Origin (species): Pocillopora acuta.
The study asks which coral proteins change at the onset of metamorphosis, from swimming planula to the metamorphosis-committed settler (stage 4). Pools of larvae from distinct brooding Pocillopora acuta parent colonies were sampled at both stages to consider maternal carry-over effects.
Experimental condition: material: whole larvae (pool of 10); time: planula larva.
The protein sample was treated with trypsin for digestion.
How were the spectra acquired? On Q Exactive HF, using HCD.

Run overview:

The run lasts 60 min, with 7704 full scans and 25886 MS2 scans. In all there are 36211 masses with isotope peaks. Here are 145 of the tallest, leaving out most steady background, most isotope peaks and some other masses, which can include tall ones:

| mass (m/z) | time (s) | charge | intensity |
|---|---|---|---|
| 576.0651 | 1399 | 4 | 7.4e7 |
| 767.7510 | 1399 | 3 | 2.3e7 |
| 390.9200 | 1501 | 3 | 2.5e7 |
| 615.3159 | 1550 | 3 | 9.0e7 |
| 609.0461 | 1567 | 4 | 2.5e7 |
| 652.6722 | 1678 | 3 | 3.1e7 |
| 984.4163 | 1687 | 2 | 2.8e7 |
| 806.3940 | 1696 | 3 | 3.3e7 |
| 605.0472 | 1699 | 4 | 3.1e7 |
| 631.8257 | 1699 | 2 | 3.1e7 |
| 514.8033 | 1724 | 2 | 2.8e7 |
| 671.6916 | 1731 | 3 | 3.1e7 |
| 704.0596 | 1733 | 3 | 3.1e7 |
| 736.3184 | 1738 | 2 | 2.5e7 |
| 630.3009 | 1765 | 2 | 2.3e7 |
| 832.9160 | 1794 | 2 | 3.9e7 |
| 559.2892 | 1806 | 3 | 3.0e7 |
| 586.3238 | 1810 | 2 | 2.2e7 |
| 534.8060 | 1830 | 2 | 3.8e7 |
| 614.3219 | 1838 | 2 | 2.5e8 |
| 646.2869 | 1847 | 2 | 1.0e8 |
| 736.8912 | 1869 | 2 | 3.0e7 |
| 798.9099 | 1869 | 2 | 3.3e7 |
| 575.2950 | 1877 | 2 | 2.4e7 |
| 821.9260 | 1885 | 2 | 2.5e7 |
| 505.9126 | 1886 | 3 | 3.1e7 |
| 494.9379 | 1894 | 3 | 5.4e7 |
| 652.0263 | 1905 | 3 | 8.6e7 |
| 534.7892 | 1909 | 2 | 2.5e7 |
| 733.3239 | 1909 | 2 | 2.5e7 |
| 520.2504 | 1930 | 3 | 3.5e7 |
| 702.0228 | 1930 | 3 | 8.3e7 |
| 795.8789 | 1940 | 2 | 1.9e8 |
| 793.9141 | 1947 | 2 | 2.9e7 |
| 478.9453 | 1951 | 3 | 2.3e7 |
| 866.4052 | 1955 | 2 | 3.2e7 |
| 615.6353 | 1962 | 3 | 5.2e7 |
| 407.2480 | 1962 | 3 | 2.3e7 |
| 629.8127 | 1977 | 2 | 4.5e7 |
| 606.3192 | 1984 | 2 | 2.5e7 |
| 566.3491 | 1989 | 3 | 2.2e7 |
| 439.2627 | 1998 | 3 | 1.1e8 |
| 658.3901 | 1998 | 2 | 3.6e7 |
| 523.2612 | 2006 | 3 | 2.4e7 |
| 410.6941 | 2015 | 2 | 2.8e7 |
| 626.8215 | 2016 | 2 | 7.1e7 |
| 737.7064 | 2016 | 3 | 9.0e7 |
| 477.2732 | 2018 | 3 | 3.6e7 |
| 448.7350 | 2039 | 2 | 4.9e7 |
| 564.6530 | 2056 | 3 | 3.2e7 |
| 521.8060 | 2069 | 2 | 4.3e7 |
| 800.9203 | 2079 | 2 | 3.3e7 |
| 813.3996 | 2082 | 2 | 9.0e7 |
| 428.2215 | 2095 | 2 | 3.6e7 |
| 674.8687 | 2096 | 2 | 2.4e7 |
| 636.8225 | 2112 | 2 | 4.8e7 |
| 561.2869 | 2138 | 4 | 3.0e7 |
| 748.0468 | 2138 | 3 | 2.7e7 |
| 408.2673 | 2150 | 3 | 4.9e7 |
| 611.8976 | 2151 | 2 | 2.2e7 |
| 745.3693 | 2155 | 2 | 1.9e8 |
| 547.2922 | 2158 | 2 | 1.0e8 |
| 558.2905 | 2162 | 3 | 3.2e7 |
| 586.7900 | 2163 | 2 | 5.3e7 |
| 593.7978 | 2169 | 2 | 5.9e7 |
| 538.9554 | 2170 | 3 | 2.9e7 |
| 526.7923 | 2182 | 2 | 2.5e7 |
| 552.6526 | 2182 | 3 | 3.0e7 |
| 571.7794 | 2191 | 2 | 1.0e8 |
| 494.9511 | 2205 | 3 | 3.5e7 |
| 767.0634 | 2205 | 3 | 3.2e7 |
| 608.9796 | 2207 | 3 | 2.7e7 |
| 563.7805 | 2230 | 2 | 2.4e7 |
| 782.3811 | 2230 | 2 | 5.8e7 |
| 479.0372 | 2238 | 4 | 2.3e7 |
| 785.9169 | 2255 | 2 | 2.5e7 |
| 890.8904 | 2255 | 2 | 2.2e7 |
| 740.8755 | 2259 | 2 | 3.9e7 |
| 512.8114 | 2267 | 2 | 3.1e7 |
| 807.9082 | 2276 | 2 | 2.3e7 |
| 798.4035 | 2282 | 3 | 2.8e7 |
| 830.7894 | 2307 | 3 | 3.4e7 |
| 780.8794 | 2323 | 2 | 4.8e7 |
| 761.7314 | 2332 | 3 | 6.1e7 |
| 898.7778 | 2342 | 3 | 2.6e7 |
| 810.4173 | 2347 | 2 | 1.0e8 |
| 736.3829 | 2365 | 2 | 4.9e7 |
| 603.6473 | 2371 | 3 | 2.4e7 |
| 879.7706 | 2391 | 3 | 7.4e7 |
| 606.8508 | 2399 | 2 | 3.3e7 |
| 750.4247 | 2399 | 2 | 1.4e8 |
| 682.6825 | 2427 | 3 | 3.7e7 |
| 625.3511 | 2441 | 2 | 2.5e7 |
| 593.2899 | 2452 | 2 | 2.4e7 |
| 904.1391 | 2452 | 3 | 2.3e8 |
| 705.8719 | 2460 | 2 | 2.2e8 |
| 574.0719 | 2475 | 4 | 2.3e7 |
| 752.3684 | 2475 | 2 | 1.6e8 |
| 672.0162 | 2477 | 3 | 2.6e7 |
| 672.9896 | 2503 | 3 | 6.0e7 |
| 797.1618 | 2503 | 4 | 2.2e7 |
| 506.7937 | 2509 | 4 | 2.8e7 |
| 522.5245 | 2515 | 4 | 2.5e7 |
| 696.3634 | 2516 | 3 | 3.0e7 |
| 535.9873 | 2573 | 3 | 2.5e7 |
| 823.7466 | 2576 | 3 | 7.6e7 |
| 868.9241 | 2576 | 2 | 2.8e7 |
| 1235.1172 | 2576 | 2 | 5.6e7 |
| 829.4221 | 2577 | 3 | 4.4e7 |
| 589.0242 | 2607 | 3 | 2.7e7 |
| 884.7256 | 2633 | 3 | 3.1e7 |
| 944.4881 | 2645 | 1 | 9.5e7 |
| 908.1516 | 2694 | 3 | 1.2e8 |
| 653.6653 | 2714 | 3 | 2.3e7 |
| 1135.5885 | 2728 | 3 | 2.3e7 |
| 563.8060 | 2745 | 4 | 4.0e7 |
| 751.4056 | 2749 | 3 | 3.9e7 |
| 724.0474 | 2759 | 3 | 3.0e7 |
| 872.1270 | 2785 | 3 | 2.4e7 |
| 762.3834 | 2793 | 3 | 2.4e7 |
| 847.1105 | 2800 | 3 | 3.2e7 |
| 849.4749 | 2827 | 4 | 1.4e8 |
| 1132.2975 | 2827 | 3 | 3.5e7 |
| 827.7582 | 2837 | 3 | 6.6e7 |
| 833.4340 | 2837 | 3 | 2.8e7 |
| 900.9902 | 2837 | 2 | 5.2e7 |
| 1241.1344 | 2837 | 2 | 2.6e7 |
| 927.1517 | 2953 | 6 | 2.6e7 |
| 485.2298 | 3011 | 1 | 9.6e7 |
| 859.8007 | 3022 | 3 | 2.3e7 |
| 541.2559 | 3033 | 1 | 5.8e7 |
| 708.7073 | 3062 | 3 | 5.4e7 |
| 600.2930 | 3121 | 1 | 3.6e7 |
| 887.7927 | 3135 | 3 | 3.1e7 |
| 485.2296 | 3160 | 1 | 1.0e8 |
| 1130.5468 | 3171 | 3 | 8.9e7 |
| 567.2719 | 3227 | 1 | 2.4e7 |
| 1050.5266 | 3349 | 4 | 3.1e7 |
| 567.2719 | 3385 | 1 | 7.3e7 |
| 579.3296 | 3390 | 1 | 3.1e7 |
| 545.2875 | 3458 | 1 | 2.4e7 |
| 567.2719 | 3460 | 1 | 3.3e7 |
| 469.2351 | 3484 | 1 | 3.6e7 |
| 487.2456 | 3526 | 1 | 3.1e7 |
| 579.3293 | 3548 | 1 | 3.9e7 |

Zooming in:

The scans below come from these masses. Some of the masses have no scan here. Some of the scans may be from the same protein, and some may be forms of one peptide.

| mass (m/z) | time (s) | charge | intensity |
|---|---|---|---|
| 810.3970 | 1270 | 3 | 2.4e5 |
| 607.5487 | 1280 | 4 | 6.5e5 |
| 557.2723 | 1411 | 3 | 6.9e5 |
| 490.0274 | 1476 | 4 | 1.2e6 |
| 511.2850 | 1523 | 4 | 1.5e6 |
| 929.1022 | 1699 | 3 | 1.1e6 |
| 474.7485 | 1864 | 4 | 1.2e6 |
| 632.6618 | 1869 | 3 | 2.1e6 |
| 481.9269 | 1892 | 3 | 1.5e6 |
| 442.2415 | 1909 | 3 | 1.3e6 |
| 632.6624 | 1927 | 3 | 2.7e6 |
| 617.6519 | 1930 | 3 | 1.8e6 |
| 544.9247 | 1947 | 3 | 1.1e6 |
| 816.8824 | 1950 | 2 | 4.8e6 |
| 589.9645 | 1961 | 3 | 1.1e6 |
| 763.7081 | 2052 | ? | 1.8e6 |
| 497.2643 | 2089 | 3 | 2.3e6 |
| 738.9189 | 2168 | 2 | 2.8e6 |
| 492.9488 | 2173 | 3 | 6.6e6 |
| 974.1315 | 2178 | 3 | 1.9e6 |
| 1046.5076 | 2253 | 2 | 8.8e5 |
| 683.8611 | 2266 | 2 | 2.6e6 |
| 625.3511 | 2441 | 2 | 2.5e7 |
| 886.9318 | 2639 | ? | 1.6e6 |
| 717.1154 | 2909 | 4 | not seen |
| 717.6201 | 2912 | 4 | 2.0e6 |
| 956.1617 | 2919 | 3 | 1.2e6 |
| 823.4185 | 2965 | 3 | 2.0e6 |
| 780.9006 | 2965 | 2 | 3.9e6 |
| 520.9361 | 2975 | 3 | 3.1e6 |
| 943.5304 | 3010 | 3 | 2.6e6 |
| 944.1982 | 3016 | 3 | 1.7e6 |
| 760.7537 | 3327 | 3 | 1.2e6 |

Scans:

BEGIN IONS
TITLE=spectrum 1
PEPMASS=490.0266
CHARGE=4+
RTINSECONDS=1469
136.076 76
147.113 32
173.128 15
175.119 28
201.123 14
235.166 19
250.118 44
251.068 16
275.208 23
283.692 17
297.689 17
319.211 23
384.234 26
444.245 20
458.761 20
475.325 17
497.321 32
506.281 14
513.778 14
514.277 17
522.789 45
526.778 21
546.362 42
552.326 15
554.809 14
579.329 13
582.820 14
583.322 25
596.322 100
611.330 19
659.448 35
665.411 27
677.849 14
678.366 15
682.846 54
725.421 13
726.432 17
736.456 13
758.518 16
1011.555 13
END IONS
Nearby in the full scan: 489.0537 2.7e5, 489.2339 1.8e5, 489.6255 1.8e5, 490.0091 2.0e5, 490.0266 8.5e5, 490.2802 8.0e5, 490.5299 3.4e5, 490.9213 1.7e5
Call: LNRLPAAGSGDM[+15.9949]VLATVKK
Certainty: secure, 99%
Other possibilities: n/a
From: Large ribosomal subunit protein uL14 (pdam_00008183, A0A3M6TCD3, Pocillopora damicornis)
Explained peaks: 546.362 y_5, 659.448 y_6, 147.113 y_1, 497.321 b_4, 665.411 b_6, 384.234 b_3, 275.208 y_2, 526.778 b_11++, 611.330 y_12++, 475.325 y_4, 297.689 b_5++, 758.518 y_7, 582.820 y_11++, 579.329 y_12-CH4SO++, 736.456 b_7

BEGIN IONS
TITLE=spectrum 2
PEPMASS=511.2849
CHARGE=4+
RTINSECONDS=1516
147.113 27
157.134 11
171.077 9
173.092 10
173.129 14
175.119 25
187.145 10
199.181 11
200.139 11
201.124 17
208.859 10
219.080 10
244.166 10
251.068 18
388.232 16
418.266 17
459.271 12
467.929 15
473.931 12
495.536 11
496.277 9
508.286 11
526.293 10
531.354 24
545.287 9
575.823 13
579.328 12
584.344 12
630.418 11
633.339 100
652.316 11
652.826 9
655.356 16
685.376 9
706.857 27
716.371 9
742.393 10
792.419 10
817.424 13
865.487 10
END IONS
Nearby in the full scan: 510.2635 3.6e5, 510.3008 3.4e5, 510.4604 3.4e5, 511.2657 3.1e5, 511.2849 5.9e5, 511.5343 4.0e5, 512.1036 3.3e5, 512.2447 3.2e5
Call: GRLNRLPAAGSGDM[+15.9949]VLATVK
Certainty: probable, 90%
Other possibilities: n/a
From: Large ribosomal subunit protein uL14 (pdam_00008183, A0A3M6TCD3, Pocillopora damicornis)
Explained peaks: 633.339 b_13++, 706.857 b_14++, 147.113 y_1, 531.354 y_5, 418.266 y_4, 201.124 y_4-NH3++, 575.823 b_12++, 630.418 y_6, 173.092 int AT

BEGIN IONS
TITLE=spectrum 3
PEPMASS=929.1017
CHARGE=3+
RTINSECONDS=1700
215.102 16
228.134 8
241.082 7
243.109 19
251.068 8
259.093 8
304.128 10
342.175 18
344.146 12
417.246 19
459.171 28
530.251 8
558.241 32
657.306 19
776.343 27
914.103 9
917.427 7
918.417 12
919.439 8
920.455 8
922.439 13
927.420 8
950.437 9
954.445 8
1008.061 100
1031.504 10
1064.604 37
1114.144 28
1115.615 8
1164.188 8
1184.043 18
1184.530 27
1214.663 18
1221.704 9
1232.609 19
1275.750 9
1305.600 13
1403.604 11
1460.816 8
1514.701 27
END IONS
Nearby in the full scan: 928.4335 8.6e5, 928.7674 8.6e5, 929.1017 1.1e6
Call: IGREYEETCQRADTAESQIADLER as its M+2 isotope
Certainty: uncertain, 55%
Other possibilities: n/a
From: Tropomyosin (pdam_00000814, A0A3M6TVI2, Pocillopora damicornis), if the peptide is right
Explained peaks: 776.343 b_13++, 1232.609 y_11, 417.246 y_3, 1184.043 b_21++, 922.439 p-H2O+++

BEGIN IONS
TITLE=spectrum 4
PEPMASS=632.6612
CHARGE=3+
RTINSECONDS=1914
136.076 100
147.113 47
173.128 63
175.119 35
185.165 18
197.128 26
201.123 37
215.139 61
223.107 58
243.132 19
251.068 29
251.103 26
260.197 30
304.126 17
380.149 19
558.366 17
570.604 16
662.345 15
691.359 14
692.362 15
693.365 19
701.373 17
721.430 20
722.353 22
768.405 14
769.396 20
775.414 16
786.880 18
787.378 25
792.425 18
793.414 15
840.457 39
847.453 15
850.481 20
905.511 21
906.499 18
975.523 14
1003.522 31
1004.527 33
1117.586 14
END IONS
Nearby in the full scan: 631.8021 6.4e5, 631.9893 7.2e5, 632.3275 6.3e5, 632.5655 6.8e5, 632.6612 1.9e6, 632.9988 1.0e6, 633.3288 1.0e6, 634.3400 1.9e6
Call: ELVFKEDGQEYAQVLK
Certainty: probable, 90%
Other possibilities: n/a
From: Eukaryotic translation initiation factor 4C (pdam_00007337, A0A3M6V1R7, Pocillopora damicornis)
Explained peaks: 136.076 immonium Y, 215.139 a_2, 147.113 y_1, 260.197 y_2, 721.430 y_6, 850.481 y_7, 769.396 y_13-NH3++, 243.132 b_2, 558.366 y_5

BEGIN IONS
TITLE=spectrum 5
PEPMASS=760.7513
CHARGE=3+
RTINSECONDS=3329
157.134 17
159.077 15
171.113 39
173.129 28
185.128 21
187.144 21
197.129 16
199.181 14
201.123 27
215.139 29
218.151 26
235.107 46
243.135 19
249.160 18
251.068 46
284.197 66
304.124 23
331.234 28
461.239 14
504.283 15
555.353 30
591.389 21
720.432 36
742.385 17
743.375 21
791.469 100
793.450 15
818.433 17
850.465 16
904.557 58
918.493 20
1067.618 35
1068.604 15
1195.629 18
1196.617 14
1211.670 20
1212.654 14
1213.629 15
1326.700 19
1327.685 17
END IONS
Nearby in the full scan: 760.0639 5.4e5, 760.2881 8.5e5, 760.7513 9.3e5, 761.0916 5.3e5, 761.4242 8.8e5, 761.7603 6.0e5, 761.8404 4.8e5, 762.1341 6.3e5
Call: VALITGITGQDGSYLAEFLLAK
Certainty: secure, 99%
Other possibilities: n/a
From: GDP-mannose 4,6 dehydratase (pdam_00004669, A0A3M6UCZ1, Pocillopora damicornis)
Explained peaks: 791.469 y_7, 284.197 b_3, 904.557 y_8, 171.113 b_2, 720.432 y_6, 1067.618 y_9, 555.353 b_6, 215.139 int IT, 331.234 y_3, 201.123 y_2-NH3, 218.151 y_2, 185.128 int AL, 187.144 int IT-CO, 591.389 y_5, 1211.670 y_11, 1326.700 y_12, 1195.629 b_13-H2O, 157.134 int AL-CO, 197.129 int IT-H2O, 159.077 int TG, 461.239 int LAEF, 1196.617 b_13-NH3

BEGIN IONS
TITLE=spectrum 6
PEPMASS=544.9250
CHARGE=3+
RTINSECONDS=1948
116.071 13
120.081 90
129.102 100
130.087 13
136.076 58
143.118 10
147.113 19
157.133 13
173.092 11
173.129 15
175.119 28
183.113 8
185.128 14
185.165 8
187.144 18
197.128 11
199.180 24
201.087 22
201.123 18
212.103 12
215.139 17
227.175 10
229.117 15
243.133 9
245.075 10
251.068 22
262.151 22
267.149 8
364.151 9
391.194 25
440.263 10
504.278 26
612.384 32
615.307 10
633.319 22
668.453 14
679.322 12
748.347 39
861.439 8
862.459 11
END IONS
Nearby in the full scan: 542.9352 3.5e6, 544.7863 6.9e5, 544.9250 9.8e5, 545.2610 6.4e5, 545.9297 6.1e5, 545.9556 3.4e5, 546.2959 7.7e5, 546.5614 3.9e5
Call: LAEAEEELDELESR
Certainty: secure, 99%
Other possibilities: n/a
From: Tropomyosin (pdam_00000814, A0A3M6TVI2, Pocillopora damicornis)
Explained peaks: 748.347 y_6, 175.119 y_1, 504.278 y_4, 391.194 y_3, 633.319 y_5, 262.151 y_2, 185.128 b_2, 157.133 a_2, 615.307 y_5-H2O, 861.439 y_7

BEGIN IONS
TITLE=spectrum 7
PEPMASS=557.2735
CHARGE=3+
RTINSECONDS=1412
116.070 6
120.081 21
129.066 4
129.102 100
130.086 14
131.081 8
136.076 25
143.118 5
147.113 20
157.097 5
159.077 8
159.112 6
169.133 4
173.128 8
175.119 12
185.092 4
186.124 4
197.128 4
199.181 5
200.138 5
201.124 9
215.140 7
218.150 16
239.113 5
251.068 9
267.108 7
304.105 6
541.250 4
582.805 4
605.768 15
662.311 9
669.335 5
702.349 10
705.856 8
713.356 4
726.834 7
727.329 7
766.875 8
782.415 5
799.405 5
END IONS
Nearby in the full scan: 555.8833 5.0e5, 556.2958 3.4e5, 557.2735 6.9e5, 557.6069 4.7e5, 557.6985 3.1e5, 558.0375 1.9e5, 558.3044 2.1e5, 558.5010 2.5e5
Call: HESAEREIEELEAK
Certainty: secure, 99%
Other possibilities: n/a
From: Tropomyosin (pdam_00000814, A0A3M6TVI2, Pocillopora damicornis)
Explained peaks: 129.102 y_1-H2O, 147.113 y_1, 218.150 y_2, 605.768 b_10++, 130.086 y_1-NH3, 702.349 y_12++, 662.311 b_11++, 201.124 y_2-NH3, 766.875 y_13++, 727.329 b_12++ 13C, 267.108 b_2, 726.834 b_12++, 200.138 y_2-H2O, 239.113 a_2, 541.250 b_9++

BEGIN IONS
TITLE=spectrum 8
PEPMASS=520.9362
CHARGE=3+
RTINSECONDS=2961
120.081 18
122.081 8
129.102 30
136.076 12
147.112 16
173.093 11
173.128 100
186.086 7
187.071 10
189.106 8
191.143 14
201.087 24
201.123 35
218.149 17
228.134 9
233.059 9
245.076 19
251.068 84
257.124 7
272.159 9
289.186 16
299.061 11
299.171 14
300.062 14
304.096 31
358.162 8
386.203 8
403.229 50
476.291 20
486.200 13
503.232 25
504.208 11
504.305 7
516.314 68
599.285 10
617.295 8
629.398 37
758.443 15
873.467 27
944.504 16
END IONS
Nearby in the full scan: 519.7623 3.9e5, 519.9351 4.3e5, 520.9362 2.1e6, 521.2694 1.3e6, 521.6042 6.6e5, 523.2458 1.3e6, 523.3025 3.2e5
Call: SIAECLADELINAAK
Certainty: probable, 90%
Other possibilities: n/a
From: Small ribosomal subunit protein uS7 domain-containing protein (pdam_00010671, A0A3M6T723, Pocillopora damicornis)
Explained peaks: 173.128 a_2, 516.314 y_5, 403.229 y_4, 629.398 y_6, 201.123 b_2, 304.096 int AEC, 129.102 y_1-H2O, 873.467 y_8, 201.087 int AE, 245.076 int DE, 218.149 y_2, 289.186 y_3, 147.112 y_1, 944.504 y_9, 758.443 y_7, 299.171 int INA, 486.200 b_5-H2O, 173.093 int AE-CO, 504.208 b_5, 187.071 int AD, 599.285 b_6-H2O, 233.059 int EC, 272.159 b_3, 228.134 int IN, 386.203 y_4-NH3, 358.162 int DEL, 617.295 b_6, 186.086 int NA, 257.124 int NAA

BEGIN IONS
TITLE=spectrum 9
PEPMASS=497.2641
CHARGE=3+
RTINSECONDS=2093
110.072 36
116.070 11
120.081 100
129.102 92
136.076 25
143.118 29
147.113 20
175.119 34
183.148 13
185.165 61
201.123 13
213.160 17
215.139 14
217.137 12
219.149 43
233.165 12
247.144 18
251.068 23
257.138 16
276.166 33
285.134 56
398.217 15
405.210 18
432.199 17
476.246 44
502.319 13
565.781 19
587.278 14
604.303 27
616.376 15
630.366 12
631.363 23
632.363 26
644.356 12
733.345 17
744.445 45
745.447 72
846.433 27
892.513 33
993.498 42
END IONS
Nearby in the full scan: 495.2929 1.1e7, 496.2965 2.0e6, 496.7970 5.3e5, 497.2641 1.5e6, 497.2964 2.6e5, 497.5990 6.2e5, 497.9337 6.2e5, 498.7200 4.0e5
Call: VIFHFLEQAETR
Certainty: secure, 99%
Other possibilities: n/a
From: Kinesin-like protein 6 (pdam_00004805, A0A3M6U938, Pocillopora damicornis)
Explained peaks: 120.081 immonium F, 185.165 a_2, 285.134 int FH, 476.246 y_4, 993.498 y_8, 110.072 immonium H, 175.119 y_1, 276.166 y_2, 846.433 y_7, 604.303 y_5, 565.781 y_9++, 405.210 y_3, 733.345 y_6, 432.199 int FHF, 213.160 b_2, 257.138 int FH-CO, 398.217 int IFH, 587.278 y_5-NH3, 644.356 b_5

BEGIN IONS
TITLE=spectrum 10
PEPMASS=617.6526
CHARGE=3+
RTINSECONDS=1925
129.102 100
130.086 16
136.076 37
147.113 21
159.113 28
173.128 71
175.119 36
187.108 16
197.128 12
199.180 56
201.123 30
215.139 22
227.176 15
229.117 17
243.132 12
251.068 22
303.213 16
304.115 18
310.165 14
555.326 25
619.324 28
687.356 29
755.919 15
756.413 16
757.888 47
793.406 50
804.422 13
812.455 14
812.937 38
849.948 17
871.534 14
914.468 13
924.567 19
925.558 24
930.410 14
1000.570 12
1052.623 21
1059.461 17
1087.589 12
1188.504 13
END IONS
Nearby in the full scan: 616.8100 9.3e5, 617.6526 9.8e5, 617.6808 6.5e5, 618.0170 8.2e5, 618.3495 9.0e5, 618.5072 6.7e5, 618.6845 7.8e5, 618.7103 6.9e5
Call: no peptide assigned

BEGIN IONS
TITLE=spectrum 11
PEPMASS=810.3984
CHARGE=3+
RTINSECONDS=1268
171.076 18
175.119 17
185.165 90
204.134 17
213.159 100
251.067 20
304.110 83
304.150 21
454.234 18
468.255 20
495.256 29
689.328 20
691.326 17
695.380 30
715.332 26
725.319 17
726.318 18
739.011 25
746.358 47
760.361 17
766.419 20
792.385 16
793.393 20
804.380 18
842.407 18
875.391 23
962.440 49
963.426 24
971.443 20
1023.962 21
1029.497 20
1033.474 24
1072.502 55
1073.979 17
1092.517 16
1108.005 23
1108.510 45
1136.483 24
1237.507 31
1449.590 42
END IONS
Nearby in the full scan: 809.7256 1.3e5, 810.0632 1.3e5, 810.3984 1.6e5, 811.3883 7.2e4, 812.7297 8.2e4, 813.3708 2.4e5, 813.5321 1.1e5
Call: LVAPANGKLNPDTCASEGGHYQGK as its M+2 isotope
Certainty: probable, 90%
Other possibilities: n/a
From: Sushi, von Willebrand factor type A, EGF and pentraxin domain-containing protein 1 (PMEA_00005976, A0AAU9WDN6, Pocillopora meandrina)
Explained peaks: 213.159 b_2, 185.165 a_2, 1072.502 y_21++, 962.440 y_9, 746.358 y_7, 1108.510 y_22++ 13C, 1449.590 y_14, 1237.507 y_12, 495.256 y_4, 715.332 y_21+++, 739.011 y_22+++, 1136.483 y_11, 1033.474 y_10, 875.391 y_8, 1108.005 y_22++, 1023.962 y_20++, 689.328 y_6, 468.255 int PANGK, 725.319 y_14++, 204.134 y_2

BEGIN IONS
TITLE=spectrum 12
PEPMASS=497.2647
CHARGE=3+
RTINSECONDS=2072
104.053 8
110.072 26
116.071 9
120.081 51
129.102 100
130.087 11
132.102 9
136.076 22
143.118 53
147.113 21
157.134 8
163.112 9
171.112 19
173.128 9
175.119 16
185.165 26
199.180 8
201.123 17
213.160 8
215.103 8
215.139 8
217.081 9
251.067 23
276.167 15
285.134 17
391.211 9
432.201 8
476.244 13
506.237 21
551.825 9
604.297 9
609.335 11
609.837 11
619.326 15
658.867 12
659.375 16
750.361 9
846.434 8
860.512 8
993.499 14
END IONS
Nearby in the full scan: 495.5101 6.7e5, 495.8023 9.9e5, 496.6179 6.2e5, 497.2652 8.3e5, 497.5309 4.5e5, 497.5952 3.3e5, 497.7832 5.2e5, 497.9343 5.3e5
The same precursor as scan 9 and at about the same time. The peaks in common include that scan's b_2, y_1, y_2, y_4, y_5, y_7 and y_8.
Call: VIFHFLEQAETR
Certainty: secure, 99%
Other possibilities: n/a
From: Kinesin-like protein 6 (pdam_00004805, A0A3M6U938, Pocillopora damicornis)
Explained peaks: 120.081 immonium F, 110.072 immonium H, 185.165 a_2, 175.119 y_1, 276.167 y_2, 993.499 y_8, 476.244 y_4, 604.297 y_5, 213.160 b_2, 846.434 y_7, 432.201 int FHF

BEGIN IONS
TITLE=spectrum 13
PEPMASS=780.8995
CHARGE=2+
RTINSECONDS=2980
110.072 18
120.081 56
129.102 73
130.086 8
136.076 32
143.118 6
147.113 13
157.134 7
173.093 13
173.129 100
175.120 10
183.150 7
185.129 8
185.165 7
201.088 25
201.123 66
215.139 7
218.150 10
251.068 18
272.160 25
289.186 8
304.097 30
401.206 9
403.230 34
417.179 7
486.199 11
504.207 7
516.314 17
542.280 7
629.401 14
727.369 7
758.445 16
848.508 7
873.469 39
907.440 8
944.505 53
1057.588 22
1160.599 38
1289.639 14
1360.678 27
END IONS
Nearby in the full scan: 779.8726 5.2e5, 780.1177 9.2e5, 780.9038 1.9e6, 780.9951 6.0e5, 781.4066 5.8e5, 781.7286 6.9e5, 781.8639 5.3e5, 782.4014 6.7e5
The same neutral mass as scan 8, in a different charge state and at about the same time. The peaks in common include that scan's y_2, y_3, y_4, y_5, y_6, y_7, y_8 and y_9.
Call: SIAECLADELINAAK
Certainty: probable, 90%
Other possibilities: n/a
From: Small ribosomal subunit protein uS7 domain-containing protein (pdam_00010671, A0A3M6T723, Pocillopora damicornis)
Explained peaks: 173.129 a_2, 129.102 y_1-H2O, 201.123 b_2, 944.505 y_9, 873.469 y_8, 1160.599 y_11, 403.230 y_4, 304.097 int AEC, 1360.678 y_13, 272.160 b_3, 201.088 int AE, 1057.588 y_10, 516.314 y_5, 758.445 y_7, 1289.639 y_12, 629.401 y_6, 173.093 int AE-CO, 147.113 y_1, 486.199 b_5-H2O, 218.150 y_2, 401.206 b_4, 289.186 y_3, 130.086 y_1-NH3, 185.129 int IA, 157.134 int IA-CO, 417.179 int IAEC

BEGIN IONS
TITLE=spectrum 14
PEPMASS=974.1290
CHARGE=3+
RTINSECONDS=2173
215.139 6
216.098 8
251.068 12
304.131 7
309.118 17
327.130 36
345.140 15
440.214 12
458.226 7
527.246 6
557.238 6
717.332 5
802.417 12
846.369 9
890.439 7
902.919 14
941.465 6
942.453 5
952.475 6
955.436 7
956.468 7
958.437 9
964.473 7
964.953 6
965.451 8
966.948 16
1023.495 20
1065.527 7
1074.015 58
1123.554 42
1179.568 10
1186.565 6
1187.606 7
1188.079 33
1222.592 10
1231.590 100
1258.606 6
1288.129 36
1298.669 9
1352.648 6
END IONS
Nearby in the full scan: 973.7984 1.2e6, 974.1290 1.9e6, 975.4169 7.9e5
Call: ESQLSEVTLQLEEAEQTSDENERVR as its M+1 isotope
Certainty: probable, 90%
Other possibilities: n/a
From: Tropomyosin (pdam_00000814, A0A3M6TVI2, Pocillopora damicornis)
Explained peaks: 1231.590 y_21++, 1074.015 y_18++, 1123.554 y_19++, 327.130 b_3-H2O, 1288.129 y_22++, 1188.079 y_20++, 1023.495 y_17++, 966.948 y_16++, 345.140 b_3, 902.919 y_15++, 440.214 b_4-H2O, 802.417 y_6, 1179.568 y_20-NH3++, 1222.592 y_21-H2O++, 958.437 y_16-NH3++, 846.369 y_14++, 216.098 int SQ, 458.226 b_4, 215.139 int TL, 527.246 b_5-H2O, 717.332 y_12++

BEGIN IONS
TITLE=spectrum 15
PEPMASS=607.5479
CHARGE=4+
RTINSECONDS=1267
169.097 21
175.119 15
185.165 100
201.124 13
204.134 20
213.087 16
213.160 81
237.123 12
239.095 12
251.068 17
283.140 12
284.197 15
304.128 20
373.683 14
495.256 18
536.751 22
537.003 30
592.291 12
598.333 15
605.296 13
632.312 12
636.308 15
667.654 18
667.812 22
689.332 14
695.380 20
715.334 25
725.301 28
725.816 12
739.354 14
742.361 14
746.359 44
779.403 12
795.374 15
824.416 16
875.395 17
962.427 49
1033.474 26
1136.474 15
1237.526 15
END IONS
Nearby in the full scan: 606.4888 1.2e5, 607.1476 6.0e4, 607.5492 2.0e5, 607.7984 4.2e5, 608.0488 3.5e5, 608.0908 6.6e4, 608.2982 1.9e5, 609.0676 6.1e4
Call: LVAPANGKLNPDTCASEGGHYQGK
Certainty: probable, 90%
Other possibilities: n/a
From: Sushi, von Willebrand factor type A, EGF and pentraxin domain-containing protein 1 (PMEA_00005976, A0AAU9WDN6, Pocillopora meandrina)
Explained peaks: 185.165 a_2, 213.160 b_2, 962.427 y_9, 746.359 y_7, 537.003 y_21++++ 13C, 725.301 y_14++, 1033.474 y_10, 715.334 y_21+++, 536.751 y_21++++, 169.097 int AP, 204.134 y_2, 495.256 y_4, 875.395 y_8, 213.087 int PD, 1237.526 y_12, 284.197 b_3, 1136.474 y_11, 373.683 y_7++, 689.332 y_6, 283.140 int PAN, 632.312 y_5

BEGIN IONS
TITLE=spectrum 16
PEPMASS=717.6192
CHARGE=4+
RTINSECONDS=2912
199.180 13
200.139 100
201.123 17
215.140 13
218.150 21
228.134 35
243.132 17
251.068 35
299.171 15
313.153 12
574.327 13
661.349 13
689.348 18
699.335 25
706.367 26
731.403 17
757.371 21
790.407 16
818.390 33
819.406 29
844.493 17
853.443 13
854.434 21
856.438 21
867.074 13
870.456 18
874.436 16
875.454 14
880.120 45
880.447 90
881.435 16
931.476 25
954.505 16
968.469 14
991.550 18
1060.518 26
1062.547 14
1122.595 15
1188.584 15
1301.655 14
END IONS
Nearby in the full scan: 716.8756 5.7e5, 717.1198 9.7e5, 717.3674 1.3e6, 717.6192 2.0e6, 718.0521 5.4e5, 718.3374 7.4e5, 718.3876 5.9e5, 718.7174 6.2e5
Call: NLAAEDEVKKLTHDLQEIEDQLDAK as its M+2 isotope
Certainty: probable, 90%
Other possibilities: n/a
From: Tropomyosin (pdam_00000814, A0A3M6TVI2, Pocillopora damicornis)
Explained peaks: 200.139 a_2, 880.447 y_23+++ 13C, 880.120 y_23+++, 228.134 b_2, 818.390 y_7, 1060.518 y_9, 931.476 y_8, 218.150 y_2, 856.438 y_22+++, 689.348 y_6, 201.123 y_2-NH3, 243.132 int EI, 1188.584 y_10, 299.171 b_3, 1301.655 y_11, 875.454 y_15-H2O++, 215.140 int LT, 574.327 y_5

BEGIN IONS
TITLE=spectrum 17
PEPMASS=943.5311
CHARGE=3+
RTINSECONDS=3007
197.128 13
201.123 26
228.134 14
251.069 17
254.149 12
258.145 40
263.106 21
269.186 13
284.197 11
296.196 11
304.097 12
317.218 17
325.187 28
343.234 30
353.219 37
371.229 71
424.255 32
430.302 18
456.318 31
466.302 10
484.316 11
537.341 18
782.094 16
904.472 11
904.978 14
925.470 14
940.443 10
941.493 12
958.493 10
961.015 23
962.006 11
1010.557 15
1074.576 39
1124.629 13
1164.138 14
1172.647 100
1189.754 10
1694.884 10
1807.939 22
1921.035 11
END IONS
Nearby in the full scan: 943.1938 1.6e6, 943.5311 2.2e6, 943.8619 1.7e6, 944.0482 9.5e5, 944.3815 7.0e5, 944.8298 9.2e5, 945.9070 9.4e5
Call: ISLGLPVGAVINCADNTGAKNLYIIAVK as its M+1 isotope
Certainty: probable, 90%
Other possibilities: n/a
From: Large ribosomal subunit protein uL14 (pdam_00008183, A0A3M6TCD3, Pocillopora damicornis)
Explained peaks: 1172.647 y_23++, 371.229 b_4, 258.145 int SLG, 1074.576 y_21++, 353.219 b_4-H2O, 424.255 int PVGAV, 456.318 a_5, 343.234 a_4, 325.187 int PVGA, 201.123 b_2, 961.015 y_18++, 1807.939 y_17, 537.341 int PVGAVI, 430.302 y_4, 317.218 y_3, 1010.557 y_19++, 904.978 y_17++ 13C, 228.134 int IN, 197.128 int PV, 254.149 int PVG, 1921.035 y_18, 484.316 b_5, 904.472 y_17++, 296.196 b_3-H2O, 284.197 int LGL, 466.302 b_5-H2O

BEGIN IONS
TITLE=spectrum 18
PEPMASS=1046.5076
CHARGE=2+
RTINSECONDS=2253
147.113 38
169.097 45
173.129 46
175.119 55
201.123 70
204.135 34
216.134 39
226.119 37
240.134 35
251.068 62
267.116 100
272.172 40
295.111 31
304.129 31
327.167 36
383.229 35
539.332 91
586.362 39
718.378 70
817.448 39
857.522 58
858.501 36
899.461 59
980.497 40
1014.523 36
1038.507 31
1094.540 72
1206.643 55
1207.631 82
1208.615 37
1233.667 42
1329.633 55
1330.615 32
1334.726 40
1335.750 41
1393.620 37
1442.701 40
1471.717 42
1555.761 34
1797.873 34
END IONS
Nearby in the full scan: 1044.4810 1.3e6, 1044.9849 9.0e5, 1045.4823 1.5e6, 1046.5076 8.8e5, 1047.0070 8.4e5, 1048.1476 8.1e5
Call: M[+15.9949]FPAGTTYLNYVATNEVGK
Certainty: secure, 99%
Other possibilities: n/a
From: a variant or close relative of Sushi, von Willebrand factor type A, EGF and pentraxin domain-containing protein 1 (PMEA_00005976, A0AAU9WDN6, Pocillopora meandrina)
Explained peaks: 267.116 a_2, 1207.631 y_11, 1094.540 y_10, 718.378 y_7, 899.461 y_17++, 1471.717 y_13, 980.497 y_9, 817.448 y_8, 147.113 y_1, 226.119 int PAG, 327.167 int PAGT, 1555.761 y_14-NH3, 1797.873 y_17, 204.135 y_2, 295.111 b_2

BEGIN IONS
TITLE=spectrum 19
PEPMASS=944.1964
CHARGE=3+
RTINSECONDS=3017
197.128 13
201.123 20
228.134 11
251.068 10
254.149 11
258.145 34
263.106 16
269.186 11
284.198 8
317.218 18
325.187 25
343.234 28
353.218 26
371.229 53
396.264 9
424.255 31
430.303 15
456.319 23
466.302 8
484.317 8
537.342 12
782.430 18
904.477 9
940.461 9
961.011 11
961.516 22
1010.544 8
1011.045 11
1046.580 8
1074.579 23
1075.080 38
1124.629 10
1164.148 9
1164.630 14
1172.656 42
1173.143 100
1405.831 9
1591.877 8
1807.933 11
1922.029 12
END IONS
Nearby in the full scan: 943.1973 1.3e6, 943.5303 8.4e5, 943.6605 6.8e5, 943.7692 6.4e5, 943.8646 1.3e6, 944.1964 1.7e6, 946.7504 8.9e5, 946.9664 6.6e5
Call: ISLGLPVGAVINCADNTGAKNLYIIAVK as its M+3 isotope
Certainty: favoured, 80%
Other possibilities: n/a
From: Large ribosomal subunit protein uL14 (pdam_00008183, A0A3M6TCD3, Pocillopora damicornis), if the peptide is right
Explained peaks: 371.229 b_4, 1172.656 y_23++, 1075.080 y_21++ 13C, 258.145 int SLG, 424.255 int PVGAV, 343.234 a_4, 353.218 b_4-H2O, 325.187 int PVGA, 1074.579 y_21++, 456.319 a_5, 961.516 y_18++ 13C, 201.123 b_2, 317.218 y_3, 430.303 y_4, 537.342 int PVGAVI, 1807.933 y_17, 1011.045 y_19++ 13C, 254.149 int PVG, 228.134 int VGA, 961.011 y_18++, 904.477 y_17++, 484.317 b_5, 284.198 int LGL, 466.302 b_5-H2O, 1010.544 y_19++

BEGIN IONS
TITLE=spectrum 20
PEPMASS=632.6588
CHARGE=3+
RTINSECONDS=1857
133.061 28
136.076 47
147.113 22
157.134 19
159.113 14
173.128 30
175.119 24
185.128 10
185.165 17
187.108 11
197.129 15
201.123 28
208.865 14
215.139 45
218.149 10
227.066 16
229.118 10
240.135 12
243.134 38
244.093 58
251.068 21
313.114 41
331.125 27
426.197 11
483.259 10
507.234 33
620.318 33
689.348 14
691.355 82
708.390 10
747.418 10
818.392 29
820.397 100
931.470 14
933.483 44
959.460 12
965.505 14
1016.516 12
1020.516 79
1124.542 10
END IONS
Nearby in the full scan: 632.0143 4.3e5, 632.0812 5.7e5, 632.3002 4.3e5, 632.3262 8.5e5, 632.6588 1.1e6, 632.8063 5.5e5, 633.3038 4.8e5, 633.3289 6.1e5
Call: KLTHDLQEIEDQLDAK
Certainty: probable, 90%
Other possibilities: n/a
From: Tropomyosin (pdam_00000814, A0A3M6TVI2, Pocillopora damicornis)
Explained peaks: 818.392 y_7, 201.123 y_2-NH3, 147.113 y_1, 931.470 y_8, 965.505 b_8, 689.348 y_6, 218.149 y_2, 483.259 b_8++

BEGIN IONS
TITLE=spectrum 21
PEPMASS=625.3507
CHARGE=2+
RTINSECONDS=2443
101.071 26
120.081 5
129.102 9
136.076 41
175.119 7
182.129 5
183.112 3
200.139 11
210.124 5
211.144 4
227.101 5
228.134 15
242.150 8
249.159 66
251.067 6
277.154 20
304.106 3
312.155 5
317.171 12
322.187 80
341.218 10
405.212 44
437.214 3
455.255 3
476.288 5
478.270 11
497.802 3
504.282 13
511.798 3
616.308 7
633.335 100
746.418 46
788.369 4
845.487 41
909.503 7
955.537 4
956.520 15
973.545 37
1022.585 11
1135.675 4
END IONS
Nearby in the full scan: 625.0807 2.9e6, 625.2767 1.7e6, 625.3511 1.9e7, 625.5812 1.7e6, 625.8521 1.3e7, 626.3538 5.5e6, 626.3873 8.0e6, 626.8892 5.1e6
Call: YIQVIPVDFR
Certainty: secure, 99%
Other possibilities: n/a
From: Sushi, von Willebrand factor type A, EGF and pentraxin domain-containing protein 1 (PMEA_00005976, A0AAU9WDN6, Pocillopora meandrina)
Explained peaks: 633.335 y_5, 322.187 y_2, 249.159 a_2, 746.418 y_6, 405.212 b_3, 845.487 y_7, 136.076 immonium Y, 973.545 y_8, 101.071 immonium Q, 277.154 b_2, 228.134 int QV, 956.520 y_8-NH3, 504.282 b_4, 317.171 y_5++, 200.139 int QV-CO, 478.270 y_8-H2O++, 341.218 int IQV, 242.150 int IQ, 175.119 y_1, 616.308 y_5-NH3, 120.081 immonium F, 476.288 a_4, 312.155 int PVD, 211.144 int IP, 955.537 y_8-H2O, 437.214 y_3

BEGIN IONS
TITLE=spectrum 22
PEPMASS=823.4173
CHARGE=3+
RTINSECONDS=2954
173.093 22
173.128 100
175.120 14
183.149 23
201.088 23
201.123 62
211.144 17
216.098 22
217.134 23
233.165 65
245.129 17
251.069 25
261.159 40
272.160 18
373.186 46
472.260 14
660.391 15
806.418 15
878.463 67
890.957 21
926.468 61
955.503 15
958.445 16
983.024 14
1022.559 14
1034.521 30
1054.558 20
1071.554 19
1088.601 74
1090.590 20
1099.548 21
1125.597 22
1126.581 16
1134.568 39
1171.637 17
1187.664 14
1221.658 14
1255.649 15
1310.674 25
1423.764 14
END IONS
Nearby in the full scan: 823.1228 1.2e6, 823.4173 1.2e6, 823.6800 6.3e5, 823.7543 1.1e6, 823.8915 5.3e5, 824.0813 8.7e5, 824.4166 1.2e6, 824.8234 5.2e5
Relative to scan 8, this peptide measures about 907.44 Da heavier. Recurring here: that scan's b_2 and b_3. Shifted by that mass: scan 8's y_1 to 1054.558 (y_10 here), y_2 to 1125.597 (y_11 here), y_4 to 1310.674 (y_13 here), y_5 to 1423.764 (y_14 here).
Call: SIAECLADELINAAKGSSNSYAIK
Certainty: probable, 90%
Other possibilities: n/a
From: Small ribosomal subunit protein uS7 domain-containing protein (pdam_00010671, A0A3M6T723, Pocillopora damicornis)
Explained peaks: 173.128 a_2, 201.123 b_2, 926.468 y_9, 1134.568 y_22++, 1034.521 y_20++, 1310.674 y_13, 1125.597 y_11, 890.957 y_17++, 1054.558 y_10, 272.160 b_3, 983.024 y_19++, 1423.764 y_14

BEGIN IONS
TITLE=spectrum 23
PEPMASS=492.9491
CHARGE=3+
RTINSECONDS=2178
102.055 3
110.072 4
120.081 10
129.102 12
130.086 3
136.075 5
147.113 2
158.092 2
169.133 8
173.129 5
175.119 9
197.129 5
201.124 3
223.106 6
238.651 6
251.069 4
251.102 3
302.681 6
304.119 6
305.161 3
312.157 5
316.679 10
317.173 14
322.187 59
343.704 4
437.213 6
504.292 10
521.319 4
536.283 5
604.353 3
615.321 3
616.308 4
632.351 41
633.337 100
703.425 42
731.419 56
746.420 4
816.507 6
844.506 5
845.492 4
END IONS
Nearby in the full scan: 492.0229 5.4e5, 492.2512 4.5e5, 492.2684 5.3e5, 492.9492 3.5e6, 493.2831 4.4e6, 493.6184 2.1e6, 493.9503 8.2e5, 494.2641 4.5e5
Against scan 21, this peptide measures about 227.14 Da heavier. Shared peaks include scan 21's y_1, y_2, y_3, y_5, y_5++, y_6 and y_7. Shifted by that mass: that scan's b_2 to 504.292 (b_4 here), b_3 to 632.351 (b_5 here), b_4 to 731.419 (b_6 here).
Call: ARYIQVIPVDFR
Certainty: secure, 99%
Other possibilities: n/a
From: Sushi, von Willebrand factor type A, EGF and pentraxin domain-containing protein 1 (PMEA_00005976, A0AAU9WDN6, Pocillopora meandrina)
Explained peaks: 633.337 y_5, 322.187 y_2, 731.419 b_6, 703.425 a_6, 632.351 b_5, 317.173 y_5++, 504.292 b_4, 120.081 immonium F, 316.679 b_5++, 175.119 y_1, 169.133 int PV-CO, 816.507 a_7, 437.213 y_3, 136.075 immonium Y, 197.129 int PV, 536.283 y_4, 312.157 int PVD, 844.506 b_7, 746.420 y_6, 616.308 y_5-NH3, 845.492 y_7, 305.161 y_2-NH3, 604.353 a_5, 615.321 b_5-NH3, 158.092 y_1-NH3

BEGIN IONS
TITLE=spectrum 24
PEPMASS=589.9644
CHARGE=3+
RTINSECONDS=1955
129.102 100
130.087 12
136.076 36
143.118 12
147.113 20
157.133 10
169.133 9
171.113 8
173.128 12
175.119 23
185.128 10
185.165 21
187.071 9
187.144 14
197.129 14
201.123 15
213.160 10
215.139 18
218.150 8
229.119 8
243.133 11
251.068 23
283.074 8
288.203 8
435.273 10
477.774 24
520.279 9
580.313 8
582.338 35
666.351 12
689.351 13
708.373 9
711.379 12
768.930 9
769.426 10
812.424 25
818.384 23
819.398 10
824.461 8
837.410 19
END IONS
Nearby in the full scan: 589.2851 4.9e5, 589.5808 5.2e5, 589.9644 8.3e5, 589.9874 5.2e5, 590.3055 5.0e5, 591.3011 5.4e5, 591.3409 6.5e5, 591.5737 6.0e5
Relative to scan 20, the neutral mass is about 128.08 Da lighter. Shared peaks include scan 20's y_1, y_2, y_6 and y_7. Moved by the same mass: that scan's b_8 to 837.410 (b_7 here).
Call: LTHDLQEIEDQLDAK
Certainty: secure, 99%
Other possibilities: n/a
From: Tropomyosin (pdam_00000814, A0A3M6TVI2, Pocillopora damicornis)
Explained peaks: 129.102 y_1-H2O, 818.384 y_7, 147.113 y_1, 837.410 b_7, 215.139 b_2, 201.123 y_2-NH3, 197.129 b_2-H2O, 187.144 a_2, 689.351 y_6, 130.087 y_1-NH3, 819.398 b_7-H2O, 708.373 b_6, 218.150 y_2, 580.313 b_5

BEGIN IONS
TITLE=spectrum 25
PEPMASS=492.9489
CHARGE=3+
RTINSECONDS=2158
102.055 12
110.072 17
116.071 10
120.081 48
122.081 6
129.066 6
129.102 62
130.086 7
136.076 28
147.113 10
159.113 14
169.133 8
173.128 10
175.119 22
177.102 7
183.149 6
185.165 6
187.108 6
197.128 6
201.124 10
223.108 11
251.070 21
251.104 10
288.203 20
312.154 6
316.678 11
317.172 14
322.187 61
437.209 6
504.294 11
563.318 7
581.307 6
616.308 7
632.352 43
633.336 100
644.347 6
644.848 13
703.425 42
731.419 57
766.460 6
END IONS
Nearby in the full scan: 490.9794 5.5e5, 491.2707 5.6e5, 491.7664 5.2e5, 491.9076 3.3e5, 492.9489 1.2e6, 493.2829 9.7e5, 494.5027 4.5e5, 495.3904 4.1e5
The same precursor as scan 23 and at about the same time. Recurring here: that scan's b_4, b_5, b_5++, b_6, y_1, y_2, y_5 and y_5++.
Call: ARYIQVIPVDFR
Certainty: secure, 99%
Other possibilities: n/a
From: Sushi, von Willebrand factor type A, EGF and pentraxin domain-containing protein 1 (PMEA_00005976, A0AAU9WDN6, Pocillopora meandrina)
Explained peaks: 633.336 y_5, 322.187 y_2, 731.419 b_6, 120.081 immonium F, 632.352 b_5, 703.425 a_6, 136.076 immonium Y, 175.119 y_1, 317.172 y_5++, 504.294 b_4, 316.678 b_5++, 169.133 int PV-CO, 616.308 y_5-NH3, 312.154 int PVD, 197.128 int PV

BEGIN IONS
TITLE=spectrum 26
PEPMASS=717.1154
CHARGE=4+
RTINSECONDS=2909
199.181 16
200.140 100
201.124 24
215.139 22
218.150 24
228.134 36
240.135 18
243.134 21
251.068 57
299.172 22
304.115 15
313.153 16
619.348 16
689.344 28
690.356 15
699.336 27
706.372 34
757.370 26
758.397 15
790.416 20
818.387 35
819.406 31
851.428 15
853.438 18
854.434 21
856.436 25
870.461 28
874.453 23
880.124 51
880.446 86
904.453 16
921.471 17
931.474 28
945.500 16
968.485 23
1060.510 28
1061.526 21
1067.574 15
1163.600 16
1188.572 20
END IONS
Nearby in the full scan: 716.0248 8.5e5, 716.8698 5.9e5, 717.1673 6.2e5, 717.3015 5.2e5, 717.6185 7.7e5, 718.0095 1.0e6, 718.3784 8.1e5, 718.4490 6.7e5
Against scan 20, this peptide measures about 969.48 Da heavier. The peaks in common include that scan's y_2, y_6, y_7 and y_8.
Call: NLAAEDEVKKLTHDLQEIEDQLDAK
Certainty: probable, 90%
Other possibilities: n/a
From: Tropomyosin (pdam_00000814, A0A3M6TVI2, Pocillopora damicornis)
Explained peaks: 200.140 a_2, 880.124 y_23+++, 228.134 b_2, 818.387 y_7, 689.344 y_6, 1060.510 y_9, 931.474 y_8, 856.436 y_22+++, 201.124 y_2-NH3, 218.150 y_2, 299.172 b_3, 1188.572 y_10

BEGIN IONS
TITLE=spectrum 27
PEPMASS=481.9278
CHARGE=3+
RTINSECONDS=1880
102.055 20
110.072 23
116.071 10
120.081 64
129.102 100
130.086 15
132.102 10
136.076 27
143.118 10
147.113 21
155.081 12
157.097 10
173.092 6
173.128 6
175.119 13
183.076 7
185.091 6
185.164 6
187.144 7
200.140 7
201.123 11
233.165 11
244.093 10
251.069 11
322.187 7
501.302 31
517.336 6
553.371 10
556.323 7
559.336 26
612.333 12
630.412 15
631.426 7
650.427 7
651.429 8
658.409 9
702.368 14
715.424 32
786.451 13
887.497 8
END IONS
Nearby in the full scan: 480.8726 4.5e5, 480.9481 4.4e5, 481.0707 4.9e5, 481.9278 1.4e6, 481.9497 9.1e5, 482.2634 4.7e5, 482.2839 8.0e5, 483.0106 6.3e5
Call: EADQLDAALEKIK
Certainty: probable, 90%
Other possibilities: n/a
From: Tropomyosin (pdam_00000814, A0A3M6TVI2, Pocillopora damicornis)
Explained peaks: 129.102 y_1-H2O, 147.113 y_1, 102.055 a_1, 130.086 y_1-NH3, 630.412 y_5, 183.076 b_2-H2O, 556.323 y_10-NH3++, 173.092 a_2, 517.336 y_4

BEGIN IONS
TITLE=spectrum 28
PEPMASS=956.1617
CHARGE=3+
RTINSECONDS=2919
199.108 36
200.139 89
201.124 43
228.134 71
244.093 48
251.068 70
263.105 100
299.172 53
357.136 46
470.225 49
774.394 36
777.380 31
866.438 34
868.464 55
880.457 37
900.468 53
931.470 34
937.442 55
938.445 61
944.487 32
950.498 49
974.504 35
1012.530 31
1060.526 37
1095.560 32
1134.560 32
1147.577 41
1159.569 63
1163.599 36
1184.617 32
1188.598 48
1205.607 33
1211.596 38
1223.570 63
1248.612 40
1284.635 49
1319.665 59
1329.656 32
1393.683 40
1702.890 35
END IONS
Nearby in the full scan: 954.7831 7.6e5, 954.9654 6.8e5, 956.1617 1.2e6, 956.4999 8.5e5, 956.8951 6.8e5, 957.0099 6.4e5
Call: NLAAEDEVKKLTHDLQEIEDQLDAK as its M+1 isotope
Certainty: probable, 90%
Other possibilities: n/a
From: Tropomyosin (pdam_00000814, A0A3M6TVI2, Pocillopora damicornis)
Explained peaks: 200.139 a_2, 228.134 b_2, 1319.665 y_23++, 299.172 b_3, 1284.635 y_11-NH3, 1188.598 y_10, 201.124 y_2-NH3, 1248.612 y_21++, 1060.526 y_9, 774.394 b_14-NH3++, 931.470 y_8, 777.380 y_13++, 1012.530 y_17++

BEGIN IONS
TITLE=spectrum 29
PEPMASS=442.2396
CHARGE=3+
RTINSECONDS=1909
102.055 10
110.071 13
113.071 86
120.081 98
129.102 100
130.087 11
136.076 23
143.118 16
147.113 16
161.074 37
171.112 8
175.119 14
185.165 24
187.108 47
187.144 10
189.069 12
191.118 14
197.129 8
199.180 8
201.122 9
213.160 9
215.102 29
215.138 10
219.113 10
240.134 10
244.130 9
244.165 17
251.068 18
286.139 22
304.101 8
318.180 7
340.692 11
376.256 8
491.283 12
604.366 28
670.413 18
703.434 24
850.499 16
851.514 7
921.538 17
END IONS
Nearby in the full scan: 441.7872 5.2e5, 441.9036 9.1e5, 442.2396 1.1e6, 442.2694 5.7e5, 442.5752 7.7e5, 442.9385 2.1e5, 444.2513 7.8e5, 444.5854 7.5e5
Call: GMDVAFVIDKTK as its M+1 isotope
Certainty: secure, 99%
Other possibilities: n/a
From: a variant or close relative of VWFA domain-containing protein (pdam_00007340, A0A3M6V1K1, Pocillopora damicornis)
Explained peaks: 129.102 y_1-H2O, 120.081 immonium F, 161.074 a_2, 604.366 y_5, 703.434 y_6, 286.139 int DVA, 921.538 y_8, 850.499 y_7, 147.113 y_1, 189.069 b_2, 491.283 y_4, 130.087 y_1-NH3, 376.256 y_3, 318.180 int VAF

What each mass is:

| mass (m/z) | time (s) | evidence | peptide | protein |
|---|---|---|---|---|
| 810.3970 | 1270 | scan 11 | LVAPANGKLNPDTCASEGGHYQGK as its M+2 isotope | Sushi, von Willebrand factor type A, EGF and pentraxin domain-containing protein 1 (A0AAU9WDN6) |
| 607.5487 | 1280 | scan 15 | LVAPANGKLNPDTCASEGGHYQGK | Sushi, von Willebrand factor type A, EGF and pentraxin domain-containing protein 1 (A0AAU9WDN6) |
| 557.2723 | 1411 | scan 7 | HESAEREIEELEAK | Tropomyosin (A0A3M6TVI2) |
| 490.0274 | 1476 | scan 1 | LNRLPAAGSGDM[+15.9949]VLATVKK | Large ribosomal subunit protein uL14 (A0A3M6TCD3) |
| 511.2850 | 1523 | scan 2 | GRLNRLPAAGSGDM[+15.9949]VLATVK | Large ribosomal subunit protein uL14 (A0A3M6TCD3) |
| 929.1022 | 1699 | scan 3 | IGREYEETCQRADTAESQIADLER as its M+2 isotope (uncertain) | Tropomyosin (A0A3M6TVI2), if the peptide is right |
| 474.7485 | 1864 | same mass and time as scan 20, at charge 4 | KLTHDLQEIEDQLDAK | Tropomyosin (A0A3M6TVI2) |
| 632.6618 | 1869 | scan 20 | KLTHDLQEIEDQLDAK | Tropomyosin (A0A3M6TVI2) |
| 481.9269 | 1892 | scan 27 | EADQLDAALEKIK | Tropomyosin (A0A3M6TVI2) |
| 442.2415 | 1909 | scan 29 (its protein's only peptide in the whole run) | GMDVAFVIDKTK as its M+1 isotope | a variant or close relative of VWFA domain-containing protein (A0A3M6V1K1) (rests on one peptide) |
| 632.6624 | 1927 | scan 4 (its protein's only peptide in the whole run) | ELVFKEDGQEYAQVLK | Eukaryotic translation initiation factor 4C (A0A3M6V1R7) (rests on one peptide) |
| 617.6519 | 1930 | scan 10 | unassigned | - |
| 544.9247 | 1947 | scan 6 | LAEAEEELDELESR | Tropomyosin (A0A3M6TVI2) |
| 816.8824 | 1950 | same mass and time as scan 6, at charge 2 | LAEAEEELDELESR | Tropomyosin (A0A3M6TVI2) |
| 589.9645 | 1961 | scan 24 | LTHDLQEIEDQLDAK | Tropomyosin (A0A3M6TVI2) |
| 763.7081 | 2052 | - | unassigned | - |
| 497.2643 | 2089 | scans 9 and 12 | VIFHFLEQAETR | Kinesin-like protein 6 (A0A3M6U938) |
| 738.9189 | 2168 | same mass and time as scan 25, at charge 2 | ARYIQVIPVDFR | Sushi, von Willebrand factor type A, EGF and pentraxin domain-containing protein 1 (A0AAU9WDN6) |
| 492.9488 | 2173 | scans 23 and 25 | ARYIQVIPVDFR | Sushi, von Willebrand factor type A, EGF and pentraxin domain-containing protein 1 (A0AAU9WDN6) |
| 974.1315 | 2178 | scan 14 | ESQLSEVTLQLEEAEQTSDENERVR as its M+1 isotope | Tropomyosin (A0A3M6TVI2) |
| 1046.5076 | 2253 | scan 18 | M[+15.9949]FPAGTTYLNYVATNEVGK | a variant or close relative of Sushi, von Willebrand factor type A, EGF and pentraxin domain-containing protein 1 (A0AAU9WDN6) |
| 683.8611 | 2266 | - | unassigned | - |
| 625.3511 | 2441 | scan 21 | YIQVIPVDFR | Sushi, von Willebrand factor type A, EGF and pentraxin domain-containing protein 1 (A0AAU9WDN6) |
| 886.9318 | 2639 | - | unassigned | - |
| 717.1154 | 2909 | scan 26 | NLAAEDEVKKLTHDLQEIEDQLDAK | Tropomyosin (A0A3M6TVI2) |
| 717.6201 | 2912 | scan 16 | NLAAEDEVKKLTHDLQEIEDQLDAK as its M+2 isotope | Tropomyosin (A0A3M6TVI2) |
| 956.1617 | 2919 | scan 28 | NLAAEDEVKKLTHDLQEIEDQLDAK as its M+1 isotope | Tropomyosin (A0A3M6TVI2) |
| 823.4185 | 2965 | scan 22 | SIAECLADELINAAKGSSNSYAIK | Small ribosomal subunit protein uS7 domain-containing protein (A0A3M6T723) |
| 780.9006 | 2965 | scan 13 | SIAECLADELINAAK | Small ribosomal subunit protein uS7 domain-containing protein (A0A3M6T723) |
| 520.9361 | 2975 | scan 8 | SIAECLADELINAAK | Small ribosomal subunit protein uS7 domain-containing protein (A0A3M6T723) |
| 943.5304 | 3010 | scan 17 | ISLGLPVGAVINCADNTGAKNLYIIAVK as its M+1 isotope | Large ribosomal subunit protein uL14 (A0A3M6TCD3) |
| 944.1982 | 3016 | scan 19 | ISLGLPVGAVINCADNTGAKNLYIIAVK as its M+3 isotope (uncertain) | Large ribosomal subunit protein uL14 (A0A3M6TCD3), if the peptide is right |
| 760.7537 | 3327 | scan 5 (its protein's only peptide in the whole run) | VALITGITGQDGSYLAEFLLAK | GDP-mannose 4,6 dehydratase (A0A3M6UCZ1) (rests on one peptide) |

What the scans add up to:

- Scans 1, 2 and 17: 3 peptides of Large ribosomal subunit protein uL14 (pdam_00008183, A0A3M6TCD3, Pocillopora damicornis). These scans cover residues 16-43 and 47-67 of its 140 residues. Scan 19 may belong here too.
- Scans 6, 7, 14, 16, 20, 24, 26, 27 and 28: 7 peptides of Tropomyosin (pdam_00000814, A0A3M6TVI2, Pocillopora damicornis). These scans cover residues 36-85, 113-140 and 210-222 of its 242 residues. Scan 3 may belong here too.
- Scans 8, 13 and 22: 2 peptides of Small ribosomal subunit protein uS7 domain-containing protein (pdam_00010671, A0A3M6T723, Pocillopora damicornis). These scans cover residues 196-219 of its 232 residues.
- Scans 11, 15, 18, 21, 23 and 25: 4 peptides of Sushi, von Willebrand factor type A, EGF and pentraxin domain-containing protein 1 (PMEA_00005976, A0AAU9WDN6, Pocillopora meandrina) or of its close relatives.